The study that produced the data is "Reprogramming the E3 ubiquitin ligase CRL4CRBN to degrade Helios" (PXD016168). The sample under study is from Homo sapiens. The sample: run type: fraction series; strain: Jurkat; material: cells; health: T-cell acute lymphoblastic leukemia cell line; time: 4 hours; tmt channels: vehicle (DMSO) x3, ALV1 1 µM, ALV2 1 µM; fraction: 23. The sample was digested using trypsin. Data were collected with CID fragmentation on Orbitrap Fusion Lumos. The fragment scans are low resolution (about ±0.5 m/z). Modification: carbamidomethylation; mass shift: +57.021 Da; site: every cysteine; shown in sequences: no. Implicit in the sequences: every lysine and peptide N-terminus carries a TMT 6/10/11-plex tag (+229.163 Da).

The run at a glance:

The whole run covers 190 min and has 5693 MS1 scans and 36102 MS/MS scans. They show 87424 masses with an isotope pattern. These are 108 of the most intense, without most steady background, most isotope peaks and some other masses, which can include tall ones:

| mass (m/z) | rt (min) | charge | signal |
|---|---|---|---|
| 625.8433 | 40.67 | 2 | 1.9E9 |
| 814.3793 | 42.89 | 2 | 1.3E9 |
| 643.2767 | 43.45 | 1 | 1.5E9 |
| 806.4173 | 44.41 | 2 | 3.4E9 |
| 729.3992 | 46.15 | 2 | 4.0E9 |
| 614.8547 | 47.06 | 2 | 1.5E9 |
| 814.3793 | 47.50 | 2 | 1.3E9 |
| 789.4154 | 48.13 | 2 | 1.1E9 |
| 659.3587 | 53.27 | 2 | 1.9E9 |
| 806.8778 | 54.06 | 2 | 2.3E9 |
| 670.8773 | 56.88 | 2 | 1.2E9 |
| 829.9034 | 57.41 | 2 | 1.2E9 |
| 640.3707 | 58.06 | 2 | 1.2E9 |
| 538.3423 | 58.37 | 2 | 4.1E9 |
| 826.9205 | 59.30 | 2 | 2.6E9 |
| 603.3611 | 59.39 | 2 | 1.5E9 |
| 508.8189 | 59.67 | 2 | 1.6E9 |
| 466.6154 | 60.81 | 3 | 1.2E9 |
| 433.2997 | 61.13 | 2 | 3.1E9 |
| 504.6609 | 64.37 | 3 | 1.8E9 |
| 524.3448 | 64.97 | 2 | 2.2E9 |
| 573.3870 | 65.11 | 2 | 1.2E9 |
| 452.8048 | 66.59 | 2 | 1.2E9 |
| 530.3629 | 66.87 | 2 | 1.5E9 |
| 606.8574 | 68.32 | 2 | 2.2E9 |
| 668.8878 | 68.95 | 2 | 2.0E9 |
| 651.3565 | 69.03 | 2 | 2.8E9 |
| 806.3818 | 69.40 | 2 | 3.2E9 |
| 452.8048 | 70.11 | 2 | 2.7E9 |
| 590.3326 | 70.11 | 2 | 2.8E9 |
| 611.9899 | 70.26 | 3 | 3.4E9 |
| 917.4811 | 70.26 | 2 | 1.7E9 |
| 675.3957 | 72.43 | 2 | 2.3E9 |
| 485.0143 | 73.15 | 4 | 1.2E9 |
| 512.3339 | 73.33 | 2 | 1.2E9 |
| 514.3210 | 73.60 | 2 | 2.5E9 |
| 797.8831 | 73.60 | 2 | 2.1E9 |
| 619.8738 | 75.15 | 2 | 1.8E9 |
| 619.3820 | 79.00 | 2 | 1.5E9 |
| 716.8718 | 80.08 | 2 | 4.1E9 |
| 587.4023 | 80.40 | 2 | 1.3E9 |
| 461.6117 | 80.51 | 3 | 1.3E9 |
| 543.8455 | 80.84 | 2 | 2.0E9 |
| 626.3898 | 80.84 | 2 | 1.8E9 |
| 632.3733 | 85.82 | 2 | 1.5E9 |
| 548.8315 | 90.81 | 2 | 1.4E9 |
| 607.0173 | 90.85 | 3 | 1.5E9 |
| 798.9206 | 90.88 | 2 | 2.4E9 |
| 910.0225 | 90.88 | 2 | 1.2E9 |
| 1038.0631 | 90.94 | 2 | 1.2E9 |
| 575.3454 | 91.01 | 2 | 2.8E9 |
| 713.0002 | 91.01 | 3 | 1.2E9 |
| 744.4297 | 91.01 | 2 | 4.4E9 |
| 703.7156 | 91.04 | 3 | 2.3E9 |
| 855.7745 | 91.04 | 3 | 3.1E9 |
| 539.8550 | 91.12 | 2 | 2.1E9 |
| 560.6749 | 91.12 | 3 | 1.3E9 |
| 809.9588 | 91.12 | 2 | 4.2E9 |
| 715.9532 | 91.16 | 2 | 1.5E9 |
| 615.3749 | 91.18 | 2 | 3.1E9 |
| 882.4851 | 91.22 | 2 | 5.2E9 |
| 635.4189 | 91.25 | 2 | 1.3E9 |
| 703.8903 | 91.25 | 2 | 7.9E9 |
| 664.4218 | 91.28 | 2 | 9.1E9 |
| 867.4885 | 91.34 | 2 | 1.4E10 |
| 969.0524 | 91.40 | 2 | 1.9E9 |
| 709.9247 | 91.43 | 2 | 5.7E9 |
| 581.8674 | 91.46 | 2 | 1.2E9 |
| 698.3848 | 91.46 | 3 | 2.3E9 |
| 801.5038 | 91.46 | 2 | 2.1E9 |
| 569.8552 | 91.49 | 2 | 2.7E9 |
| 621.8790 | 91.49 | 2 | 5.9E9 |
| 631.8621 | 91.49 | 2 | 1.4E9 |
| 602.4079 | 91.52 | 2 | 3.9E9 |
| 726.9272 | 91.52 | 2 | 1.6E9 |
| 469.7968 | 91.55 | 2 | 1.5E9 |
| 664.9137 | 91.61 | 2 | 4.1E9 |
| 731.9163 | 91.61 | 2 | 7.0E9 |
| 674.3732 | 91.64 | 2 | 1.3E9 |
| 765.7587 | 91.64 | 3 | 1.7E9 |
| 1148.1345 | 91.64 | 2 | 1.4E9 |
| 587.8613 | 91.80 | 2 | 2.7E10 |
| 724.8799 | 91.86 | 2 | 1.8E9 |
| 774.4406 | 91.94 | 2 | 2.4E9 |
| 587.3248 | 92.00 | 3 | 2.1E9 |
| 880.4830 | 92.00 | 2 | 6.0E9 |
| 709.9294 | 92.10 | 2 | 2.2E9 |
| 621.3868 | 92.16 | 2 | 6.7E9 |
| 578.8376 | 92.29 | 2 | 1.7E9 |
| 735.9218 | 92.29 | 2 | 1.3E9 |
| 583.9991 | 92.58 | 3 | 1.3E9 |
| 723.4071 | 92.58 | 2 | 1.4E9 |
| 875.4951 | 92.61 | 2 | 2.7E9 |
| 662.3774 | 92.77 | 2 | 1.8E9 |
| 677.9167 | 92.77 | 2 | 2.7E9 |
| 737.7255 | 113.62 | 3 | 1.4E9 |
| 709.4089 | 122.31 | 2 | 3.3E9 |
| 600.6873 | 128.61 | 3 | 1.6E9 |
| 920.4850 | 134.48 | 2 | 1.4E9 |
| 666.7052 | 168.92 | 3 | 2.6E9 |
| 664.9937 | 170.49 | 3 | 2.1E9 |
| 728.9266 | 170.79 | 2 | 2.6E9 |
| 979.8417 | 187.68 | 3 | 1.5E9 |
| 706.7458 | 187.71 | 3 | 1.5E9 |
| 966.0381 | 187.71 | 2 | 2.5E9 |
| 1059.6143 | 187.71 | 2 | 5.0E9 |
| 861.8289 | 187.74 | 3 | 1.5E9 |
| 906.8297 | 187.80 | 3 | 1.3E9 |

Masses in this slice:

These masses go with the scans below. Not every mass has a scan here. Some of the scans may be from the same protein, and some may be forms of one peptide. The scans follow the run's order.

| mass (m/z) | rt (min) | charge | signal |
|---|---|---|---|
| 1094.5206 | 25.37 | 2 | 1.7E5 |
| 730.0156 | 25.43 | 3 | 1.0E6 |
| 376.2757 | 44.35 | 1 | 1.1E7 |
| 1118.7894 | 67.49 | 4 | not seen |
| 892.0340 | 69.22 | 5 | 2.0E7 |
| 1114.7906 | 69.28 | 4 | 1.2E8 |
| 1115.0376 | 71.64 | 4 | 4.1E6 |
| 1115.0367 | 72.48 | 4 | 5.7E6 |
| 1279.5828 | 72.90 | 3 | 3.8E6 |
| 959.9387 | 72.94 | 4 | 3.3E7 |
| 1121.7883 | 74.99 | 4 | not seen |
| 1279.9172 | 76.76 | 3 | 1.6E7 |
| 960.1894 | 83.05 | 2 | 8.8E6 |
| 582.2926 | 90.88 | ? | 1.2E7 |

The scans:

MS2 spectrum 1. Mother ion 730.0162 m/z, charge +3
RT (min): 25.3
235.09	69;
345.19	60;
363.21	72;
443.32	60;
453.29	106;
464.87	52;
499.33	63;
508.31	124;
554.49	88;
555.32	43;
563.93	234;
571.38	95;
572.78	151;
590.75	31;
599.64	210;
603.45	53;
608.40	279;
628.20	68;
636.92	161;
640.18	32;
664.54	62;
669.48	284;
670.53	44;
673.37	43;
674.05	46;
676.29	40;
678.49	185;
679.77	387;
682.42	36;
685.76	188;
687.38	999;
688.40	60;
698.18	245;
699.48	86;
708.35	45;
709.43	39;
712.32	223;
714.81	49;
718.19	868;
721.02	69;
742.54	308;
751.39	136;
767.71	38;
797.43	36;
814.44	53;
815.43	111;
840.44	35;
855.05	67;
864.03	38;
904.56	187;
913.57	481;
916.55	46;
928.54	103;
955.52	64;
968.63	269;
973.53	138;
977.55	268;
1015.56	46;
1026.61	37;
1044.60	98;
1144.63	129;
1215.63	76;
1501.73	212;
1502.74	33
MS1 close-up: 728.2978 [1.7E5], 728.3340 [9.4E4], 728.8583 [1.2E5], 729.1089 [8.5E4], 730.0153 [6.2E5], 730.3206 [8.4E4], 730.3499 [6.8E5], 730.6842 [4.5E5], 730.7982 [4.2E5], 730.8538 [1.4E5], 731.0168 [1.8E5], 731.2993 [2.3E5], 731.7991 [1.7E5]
Interpreted peaks: 235.09 = y2+, 345.19 = y3-H2O+, 363.21 = y3+, 443.32 = b2+, 508.31 = b7++, 571.38 = b3+, 572.78 = b8++, 608.40 = b9++, 636.92 = b10++, 678.49 = b11-H2O++, 682.42 = b4-NH3+, 687.38 = y6+, 688.40 = y6+ M+1, 699.48 = b4+, 742.54 = b12-H2O++, 751.39 = b12++, 814.44 = b5+, 815.43 = y7+, 855.05 = b14-H2O++, 864.03 = b14++, 904.56 = b15-H2O++, 913.57 = b15++, 916.55 = y8+, 928.54 = b6+, 955.52 = y9-H2O+, 968.63 = b16-H2O++, 973.53 = y9+, 977.55 = b16++, 1015.56 = b7+, 1026.61 = y10-H2O+, 1044.60 = y10+, 1144.63 = b8+, 1215.63 = b9+, 1501.73 = b12+, 1502.74 = b12+ M+1
What it could be: {"NVQQDNSEAGTQPQVQTD": "99%"}

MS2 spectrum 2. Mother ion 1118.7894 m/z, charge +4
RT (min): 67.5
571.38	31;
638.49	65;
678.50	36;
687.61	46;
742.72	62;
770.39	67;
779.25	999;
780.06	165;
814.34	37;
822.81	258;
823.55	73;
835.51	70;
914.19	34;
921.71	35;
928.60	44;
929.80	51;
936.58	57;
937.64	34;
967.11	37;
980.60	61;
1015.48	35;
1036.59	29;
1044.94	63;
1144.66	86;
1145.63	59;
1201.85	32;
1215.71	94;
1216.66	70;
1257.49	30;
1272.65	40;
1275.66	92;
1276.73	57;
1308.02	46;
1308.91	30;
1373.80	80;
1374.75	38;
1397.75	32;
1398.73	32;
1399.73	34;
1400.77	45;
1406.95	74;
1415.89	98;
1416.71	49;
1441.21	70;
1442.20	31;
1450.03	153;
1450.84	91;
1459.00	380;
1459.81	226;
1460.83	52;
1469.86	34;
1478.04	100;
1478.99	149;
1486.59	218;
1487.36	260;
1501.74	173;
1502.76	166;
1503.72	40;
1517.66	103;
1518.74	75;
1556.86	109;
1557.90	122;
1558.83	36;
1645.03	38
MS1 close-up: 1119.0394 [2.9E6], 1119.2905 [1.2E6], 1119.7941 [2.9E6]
Against scan 1, this peptide measures about 2284.10 Da heavier. Recurring here: that scan's b3+, b5+, b6+, b7+, b8+, b9+ and b12+.
Interpreted peaks: 571.38 = b3+, 638.49 = y9++, 779.25 = y12++, 814.34 = b5+, 822.81 = y13++, 835.51 = y5+, 928.60 = b6+, 936.58 = y6+, 937.64 = y6+ M+1, 980.60 = y16++, 1015.48 = b7+, 1144.66 = b8+, 1145.63 = b8+ M+1, 1201.85 = y20++, 1215.71 = b9+, 1216.66 = b9+ M+1, 1272.65 = b10+, 1275.66 = y9+, 1276.73 = y9+ M+1, 1373.80 = b11+, 1374.75 = b11+ M+1, 1450.03 = b25-H2O++, 1459.00 = b25++, 1486.59 = y25++, 1501.74 = b12+, 1502.76 = b12+ M+1, 1556.86 = y12+, 1557.90 = y12+ M+1
What it could be: {"NVQQDNSEAGTQP[+15.9949]QVQTDAQQTSQSPPSPELTSEENK": "65%", "something unlisted": "35%"}

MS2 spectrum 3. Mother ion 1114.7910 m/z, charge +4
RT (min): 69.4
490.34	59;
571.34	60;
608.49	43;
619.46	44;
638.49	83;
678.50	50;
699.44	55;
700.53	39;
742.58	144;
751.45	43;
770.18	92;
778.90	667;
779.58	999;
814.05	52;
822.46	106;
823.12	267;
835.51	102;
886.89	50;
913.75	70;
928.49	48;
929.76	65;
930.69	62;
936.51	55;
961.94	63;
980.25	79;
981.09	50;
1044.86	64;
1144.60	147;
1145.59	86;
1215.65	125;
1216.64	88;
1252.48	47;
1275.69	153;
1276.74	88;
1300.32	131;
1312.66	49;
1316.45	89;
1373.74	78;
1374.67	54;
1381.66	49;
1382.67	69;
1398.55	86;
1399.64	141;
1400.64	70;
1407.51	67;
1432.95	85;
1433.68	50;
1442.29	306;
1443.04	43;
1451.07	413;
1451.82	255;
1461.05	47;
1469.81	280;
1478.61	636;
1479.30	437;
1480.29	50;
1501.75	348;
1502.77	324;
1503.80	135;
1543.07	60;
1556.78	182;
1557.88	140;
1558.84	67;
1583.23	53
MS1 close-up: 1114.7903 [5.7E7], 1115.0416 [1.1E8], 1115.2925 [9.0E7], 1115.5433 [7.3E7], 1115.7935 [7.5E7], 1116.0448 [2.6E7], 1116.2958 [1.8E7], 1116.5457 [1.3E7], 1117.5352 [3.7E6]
Relative to scan 1, the neutral mass is about 2268.11 Da heavier. The peaks in common include scan 1's b3+, b4+, b6+, b8+, b9+ and b12+.
Interpreted peaks: 490.34 = y2+, 571.34 = b3+, 619.46 = y3+, 638.49 = y9++, 699.44 = b4+, 778.90 = y12++, 822.46 = y13++, 835.51 = y5+, 928.49 = b6+, 936.51 = y6+, 1144.60 = b8+, 1145.59 = b8+ M+1, 1215.65 = b9+, 1216.64 = b9+ M+1, 1275.69 = y9+, 1276.74 = y9+ M+1, 1316.45 = y22++, 1373.74 = b11+, 1374.67 = b11+ M+1, 1451.07 = b25++, 1478.61 = y25++, 1501.75 = b12+, 1502.77 = b12+ M+1, 1556.78 = y12+, 1557.88 = y12+ M+1
What it could be: {"NVQQDNSEAGTQPQVQTDAQQTSQSPPSPELTSEENK": "99%"}

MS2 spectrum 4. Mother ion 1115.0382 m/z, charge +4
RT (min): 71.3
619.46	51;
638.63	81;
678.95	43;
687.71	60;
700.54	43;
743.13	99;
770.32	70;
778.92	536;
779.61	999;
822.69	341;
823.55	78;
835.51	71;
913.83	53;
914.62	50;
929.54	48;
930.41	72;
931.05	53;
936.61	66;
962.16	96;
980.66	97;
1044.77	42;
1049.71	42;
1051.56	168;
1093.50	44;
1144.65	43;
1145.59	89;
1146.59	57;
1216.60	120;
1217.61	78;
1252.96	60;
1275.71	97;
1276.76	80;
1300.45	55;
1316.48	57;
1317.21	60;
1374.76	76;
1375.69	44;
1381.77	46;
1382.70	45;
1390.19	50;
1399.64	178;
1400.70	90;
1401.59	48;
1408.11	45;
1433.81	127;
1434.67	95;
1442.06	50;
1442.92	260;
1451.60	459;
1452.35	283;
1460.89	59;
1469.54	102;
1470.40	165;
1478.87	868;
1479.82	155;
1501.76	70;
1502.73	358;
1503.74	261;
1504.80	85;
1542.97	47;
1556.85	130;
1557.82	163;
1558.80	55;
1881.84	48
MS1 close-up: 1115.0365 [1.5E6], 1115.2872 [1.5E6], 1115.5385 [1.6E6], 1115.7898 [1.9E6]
Interpreted peaks: 619.46 = y3+, 638.63 = y9++, 700.54 = b4+, 778.92 = y12++, 822.69 = y13++, 835.51 = y5+, 929.54 = b6+, 936.61 = y6+, 980.66 = y16++, 1044.77 = y17++, 1049.71 = y7+, 1145.59 = b8+, 1146.59 = b8+ M+1, 1216.60 = b9+, 1217.61 = b9+ M+1, 1275.71 = y9+, 1276.76 = y9+ M+1, 1374.76 = b11+, 1375.69 = b11+ M+1, 1451.60 = b25++, 1502.73 = b12+, 1503.74 = b12+ M+1, 1556.85 = y12+
What it could be: {"N[+0.9840]VQQDNSEAGTQPQVQTDAQQTSQSPPSPELTSEENK": "25%", "NVQ[+0.9840]QDNSEAGTQPQVQTDAQQTSQSPPSPELTSEENK": "20%", "NVQQ[+0.9840]DNSEAGTQPQVQTDAQQTSQSPPSPELTSEENK": "20%", "NVQQDN[+0.9840]SEAGTQPQVQTDAQQTSQSPPSPELTSEENK": "20%", "something unlisted": "15%"}
Localization is not certain.

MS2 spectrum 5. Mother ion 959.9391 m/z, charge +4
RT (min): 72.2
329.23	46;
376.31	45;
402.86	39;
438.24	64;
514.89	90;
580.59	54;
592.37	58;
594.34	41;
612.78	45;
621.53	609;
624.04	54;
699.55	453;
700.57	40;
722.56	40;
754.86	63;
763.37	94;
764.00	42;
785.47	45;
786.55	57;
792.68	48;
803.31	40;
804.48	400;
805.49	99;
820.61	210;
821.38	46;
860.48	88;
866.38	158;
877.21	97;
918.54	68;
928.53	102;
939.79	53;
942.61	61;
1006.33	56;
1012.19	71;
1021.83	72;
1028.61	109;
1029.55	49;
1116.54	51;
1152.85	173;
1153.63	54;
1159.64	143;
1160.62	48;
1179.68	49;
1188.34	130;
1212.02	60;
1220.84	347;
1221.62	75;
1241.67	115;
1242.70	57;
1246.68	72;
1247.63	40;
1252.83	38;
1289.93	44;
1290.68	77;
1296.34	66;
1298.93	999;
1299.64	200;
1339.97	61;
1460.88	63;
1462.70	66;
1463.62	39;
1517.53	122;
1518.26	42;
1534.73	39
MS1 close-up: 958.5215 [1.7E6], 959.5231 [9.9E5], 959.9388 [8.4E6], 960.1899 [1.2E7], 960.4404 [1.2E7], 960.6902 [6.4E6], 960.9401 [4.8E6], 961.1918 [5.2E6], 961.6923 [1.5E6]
Interpreted peaks: 329.23 = b1+, 376.31 = y1+, 402.86 = y5++, 514.89 = b7++, 592.37 = y3+, 621.53 = y9++, 699.55 = y10++, 763.37 = y11++ or y17-NH3+++, 785.47 = b5+, 804.48 = y5+, 805.49 = y5+ M+1, 820.61 = y12++, 877.21 = y13++, 918.54 = y6+, 1028.61 = b7+, 1152.85 = y17++, 1159.64 = b8+, 1160.62 = b8+ M+1, 1188.34 = y18++, 1220.84 = b19++, 1241.67 = y9+, 1242.70 = y9+ M+1, 1246.68 = b9+, 1247.63 = b9+ M+1, 1252.83 = y19++, 1296.34 = y20++, 1298.93 = b20++, 1462.70 = b11+, 1463.62 = b11+ M+1, 1517.53 = b24++
What it could be: {"VPTEENEMSSEADM[+15.9949]ECLNQRPPENPDTDK": "99%"}

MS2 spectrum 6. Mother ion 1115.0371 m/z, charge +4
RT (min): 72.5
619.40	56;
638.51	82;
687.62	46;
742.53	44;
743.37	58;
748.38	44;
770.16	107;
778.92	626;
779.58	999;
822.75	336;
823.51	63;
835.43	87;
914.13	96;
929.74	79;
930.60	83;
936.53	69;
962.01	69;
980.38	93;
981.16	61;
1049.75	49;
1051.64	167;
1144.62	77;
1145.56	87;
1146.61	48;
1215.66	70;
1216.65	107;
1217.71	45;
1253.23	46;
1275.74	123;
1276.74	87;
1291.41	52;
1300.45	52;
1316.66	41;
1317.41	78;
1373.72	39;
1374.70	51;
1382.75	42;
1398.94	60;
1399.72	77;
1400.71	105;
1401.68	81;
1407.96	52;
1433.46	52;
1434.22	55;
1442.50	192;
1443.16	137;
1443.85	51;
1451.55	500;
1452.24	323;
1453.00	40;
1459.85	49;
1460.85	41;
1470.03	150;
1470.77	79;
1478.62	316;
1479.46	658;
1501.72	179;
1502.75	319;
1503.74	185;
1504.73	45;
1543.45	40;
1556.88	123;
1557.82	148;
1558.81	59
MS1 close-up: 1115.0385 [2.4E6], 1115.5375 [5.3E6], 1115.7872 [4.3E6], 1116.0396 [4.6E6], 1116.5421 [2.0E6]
Interpreted peaks: 619.40 = y3+, 638.51 = y9++, 748.38 = y4+, 778.92 = y12++, 822.75 = y13++, 835.43 = y5+, 914.13 = b15++, 936.53 = y6+, 1049.75 = y7+, 1145.56 = b8+, 1146.61 = b8+ M+1, 1216.65 = b9+, 1217.71 = b9+ M+1, 1275.74 = y9+, 1276.74 = y9+ M+1, 1374.70 = b11+, 1442.50 = b25-H2O++, 1451.55 = b25++, 1459.85 = y11+, 1460.85 = y11+ M+1, 1478.62 = y25++, 1502.75 = b12+, 1503.74 = b12+ M+1, 1556.88 = y12+, 1557.82 = y12+ M+1
What it could be: {"NVQQDN[+0.9840]SEAGTQPQVQTDAQQTSQSPPSPELTSEENK": "20%", "N[+0.9840]VQQDNSEAGTQPQVQTDAQQTSQSPPSPELTSEENK": "10%", "NVQQ[+0.9840]DNSEAGTQPQVQTDAQQTSQSPPSPELTSEENK": "10%", "NVQ[+0.9840]QDNSEAGTQPQVQTDAQQTSQSPPSPELTSEENK": "10%", "something unlisted": "50%"}
Localization is not certain.

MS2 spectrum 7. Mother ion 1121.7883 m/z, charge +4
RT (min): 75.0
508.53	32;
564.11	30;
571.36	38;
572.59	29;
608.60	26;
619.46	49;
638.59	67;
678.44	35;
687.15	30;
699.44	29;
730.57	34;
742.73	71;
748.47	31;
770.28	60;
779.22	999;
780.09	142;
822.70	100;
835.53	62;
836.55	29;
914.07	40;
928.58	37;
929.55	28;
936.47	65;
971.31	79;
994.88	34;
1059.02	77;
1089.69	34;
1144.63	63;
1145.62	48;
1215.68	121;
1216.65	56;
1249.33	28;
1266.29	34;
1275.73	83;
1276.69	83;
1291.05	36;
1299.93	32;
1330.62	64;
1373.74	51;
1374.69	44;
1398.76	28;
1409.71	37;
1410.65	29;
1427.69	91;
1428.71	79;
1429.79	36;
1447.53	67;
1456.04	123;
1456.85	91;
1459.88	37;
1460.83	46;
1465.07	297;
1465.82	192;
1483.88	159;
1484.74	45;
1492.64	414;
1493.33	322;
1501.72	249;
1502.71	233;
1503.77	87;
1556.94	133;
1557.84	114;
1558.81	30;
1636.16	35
Interpreted peaks: 571.36 = b3+, 619.46 = y3+, 638.59 = y9++, 699.44 = b4+, 748.47 = y4+, 779.22 = y12++, 835.53 = y5+, 928.58 = b6+, 929.55 = b6+ M+1, 936.47 = y6+, 1144.63 = b8+, 1145.62 = b8+ M+1, 1215.68 = b9+ or y20++, 1249.33 = b21++, 1266.29 = y21++, 1275.73 = y9+, 1276.69 = y9+ M+1, 1373.74 = b11+, 1374.69 = b11+ M+1, 1456.04 = b25-H2O++, 1459.88 = y11+, 1465.07 = b25++, 1492.64 = y25++, 1501.72 = b12+, 1502.71 = b12+ M+1, 1556.94 = y12+, 1557.84 = y12+ M+1
What it could be: {"NVQQDNSEAGTQPQVQTDAQQTSQS[+27.9949]PPSPELTSEENK": "40%", "NVQQDNSEAGTQPQVQTDAQQTS[+27.9949]QSPPSPELTSEENK": "30%", "NVQQDNSEAGTQPQVQTDAQQT[+27.9949]SQSPPSPELTSEENK": "15%", "NVQQDNSEAGTQPQVQT[+27.9949]DAQQTSQSPPSPELTSEENK": "5%", "something unlisted": "10%"}
Localization is not certain.

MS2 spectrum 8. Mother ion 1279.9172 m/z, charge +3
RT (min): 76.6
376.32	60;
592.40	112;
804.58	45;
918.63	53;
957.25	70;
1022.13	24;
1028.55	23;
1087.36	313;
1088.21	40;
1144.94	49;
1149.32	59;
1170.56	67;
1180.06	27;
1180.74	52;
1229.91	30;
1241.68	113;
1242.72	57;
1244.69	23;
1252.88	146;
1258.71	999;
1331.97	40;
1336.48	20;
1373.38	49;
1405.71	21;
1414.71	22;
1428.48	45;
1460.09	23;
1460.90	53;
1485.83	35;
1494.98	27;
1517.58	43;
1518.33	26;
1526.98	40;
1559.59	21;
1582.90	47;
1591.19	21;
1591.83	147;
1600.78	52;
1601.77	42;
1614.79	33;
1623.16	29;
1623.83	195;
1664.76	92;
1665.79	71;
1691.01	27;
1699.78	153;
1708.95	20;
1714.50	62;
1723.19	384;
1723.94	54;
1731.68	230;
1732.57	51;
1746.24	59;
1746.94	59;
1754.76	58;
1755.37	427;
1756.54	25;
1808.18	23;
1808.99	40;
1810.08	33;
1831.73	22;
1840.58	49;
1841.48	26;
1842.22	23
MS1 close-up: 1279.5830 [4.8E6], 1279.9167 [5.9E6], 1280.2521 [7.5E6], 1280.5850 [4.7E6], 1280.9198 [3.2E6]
Interpreted peaks: 376.32 = y1+, 592.40 = y3+, 804.58 = y5+, 918.63 = y6+, 957.25 = y14++, 1028.55 = b7+, 1087.36 = y16++, 1180.06 = y18++, 1241.68 = y9+, 1242.72 = y9+ M+1, 1460.09 = b23++, 1591.19 = y25++, 1623.16 = b26++, 1664.76 = b13+, 1665.79 = b13+ M+1, 1731.68 = b28++, 1754.76 = y28++
What it could be: {"VPTEENEM[+15.9949]SSEADMECLNQRPPENPDTDK with an M+1 precursor": "65%", "VPTEENEM[+15.9949]SSEADMECLN[+0.9840]QRPPENPDTDK": "25%", "VPTEENEM[+15.9949]SSEADMECLNQ[+0.9840]RPPENPDTDK": "5%"}
Deamidation and a 13C precursor both add about 1 Da.

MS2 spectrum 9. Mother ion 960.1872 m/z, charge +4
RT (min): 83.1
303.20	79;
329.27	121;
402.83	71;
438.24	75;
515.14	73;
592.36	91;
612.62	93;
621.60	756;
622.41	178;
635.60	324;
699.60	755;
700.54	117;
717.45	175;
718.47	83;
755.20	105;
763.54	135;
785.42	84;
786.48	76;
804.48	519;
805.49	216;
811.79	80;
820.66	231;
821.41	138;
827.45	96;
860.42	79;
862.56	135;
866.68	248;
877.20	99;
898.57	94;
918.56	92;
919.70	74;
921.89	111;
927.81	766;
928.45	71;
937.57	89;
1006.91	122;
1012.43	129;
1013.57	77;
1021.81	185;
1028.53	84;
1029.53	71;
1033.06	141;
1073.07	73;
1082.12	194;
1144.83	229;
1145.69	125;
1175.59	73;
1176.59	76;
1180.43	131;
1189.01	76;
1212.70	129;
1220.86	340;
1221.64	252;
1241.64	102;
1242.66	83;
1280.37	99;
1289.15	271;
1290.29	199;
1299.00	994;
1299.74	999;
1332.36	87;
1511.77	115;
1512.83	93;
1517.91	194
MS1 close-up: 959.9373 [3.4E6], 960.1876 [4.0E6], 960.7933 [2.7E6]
Compared with scan 5, the neutral mass is about 0.99 Da heavier. Shared peaks include that scan's b24++, y3+, y5+, y5++, y6+, y9+, y9++ and y10++.
Interpreted peaks: 329.27 = b1+, 402.83 = y5++, 592.36 = y3+, 621.60 = y9++, 699.60 = y10++, 763.54 = y11++, 785.42 = b5+, 804.48 = y5+, 805.49 = y5+ M+1, 898.57 = b14++, 918.56 = y6+, 937.57 = y22+++, 1021.81 = y15++, 1028.53 = b7+, 1144.83 = y17++ or y8+, 1175.59 = b8+, 1180.43 = y18++, 1220.86 = b19++, 1241.64 = y9+, 1242.66 = y9+ M+1, 1299.00 = b20++, 1332.36 = y21++, 1517.91 = b24++
What it could be: {"VPTEENEM[+15.9949]SSEADMECLN[+0.9840]QRPPENPDTDK": "60%", "VPTEENEM[+15.9949]SSEADMECLNQ[+0.9840]RPPENPDTDK": "15%", "VPTEENEM[+15.9949]SSEADMECLNQRPPEN[+0.9840]PDTDK": "5%", "VPTEENEMSSEADM[+15.9949]ECLN[+0.9840]QRPPENPDTDK": "5%", "something unlisted": "15%"}
Localization is not certain.

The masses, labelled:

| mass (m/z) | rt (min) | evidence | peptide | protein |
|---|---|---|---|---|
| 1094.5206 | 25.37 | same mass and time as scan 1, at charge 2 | NVQQDNSEAGTQPQVQTD | HSPH1 |
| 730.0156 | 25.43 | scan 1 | NVQQDNSEAGTQPQVQTD | HSPH1 |
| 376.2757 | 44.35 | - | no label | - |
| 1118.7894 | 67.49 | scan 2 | NVQQDNSEAGTQP[+15.9949]QVQTDAQQTSQSPPSPELTSEENK (uncertain) | HSPH1, if the peptide is right |
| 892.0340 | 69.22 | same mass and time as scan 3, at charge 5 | NVQQDNSEAGTQPQVQTDAQQTSQSPPSPELTSEENK | HSPH1 |
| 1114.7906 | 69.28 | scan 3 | NVQQDNSEAGTQPQVQTDAQQTSQSPPSPELTSEENK | HSPH1 |
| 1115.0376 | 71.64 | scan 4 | N[+0.9840]VQQDNSEAGTQPQVQTDAQQTSQSPPSPELTSEENK (site uncertain) | HSPH1 |
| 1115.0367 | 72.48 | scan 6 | NVQQDN[+0.9840]SEAGTQPQVQTDAQQTSQSPPSPELTSEENK (only a guess) | HSPH1, if the peptide is right |
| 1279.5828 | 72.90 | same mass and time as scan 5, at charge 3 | VPTEENEMSSEADM[+15.9949]ECLNQRPPENPDTDK | HSPH1 |
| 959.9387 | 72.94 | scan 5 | VPTEENEMSSEADM[+15.9949]ECLNQRPPENPDTDK | HSPH1 |
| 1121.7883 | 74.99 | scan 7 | NVQQDNSEAGTQPQVQTDAQQTSQS[+27.9949]PPSPELTSEENK (site uncertain) | HSPH1 |
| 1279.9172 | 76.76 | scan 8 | VPTEENEM[+15.9949]SSEADMECLNQRPPENPDTDK with an M+1 precursor (uncertain) | HSPH1 |
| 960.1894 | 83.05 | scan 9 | VPTEENEM[+15.9949]SSEADMECLN[+0.9840]QRPPENPDTDK (site uncertain) | HSPH1 |
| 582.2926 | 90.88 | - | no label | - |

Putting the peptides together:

- Scans 1, 3, 4, 5, 7, 8 and 9: 3 peptides of Heat shock protein 105 kDa (HSPH1, Q92598). These scans cover residues 501-566 of its 858 residues. Scans 2 and 6 may belong here too.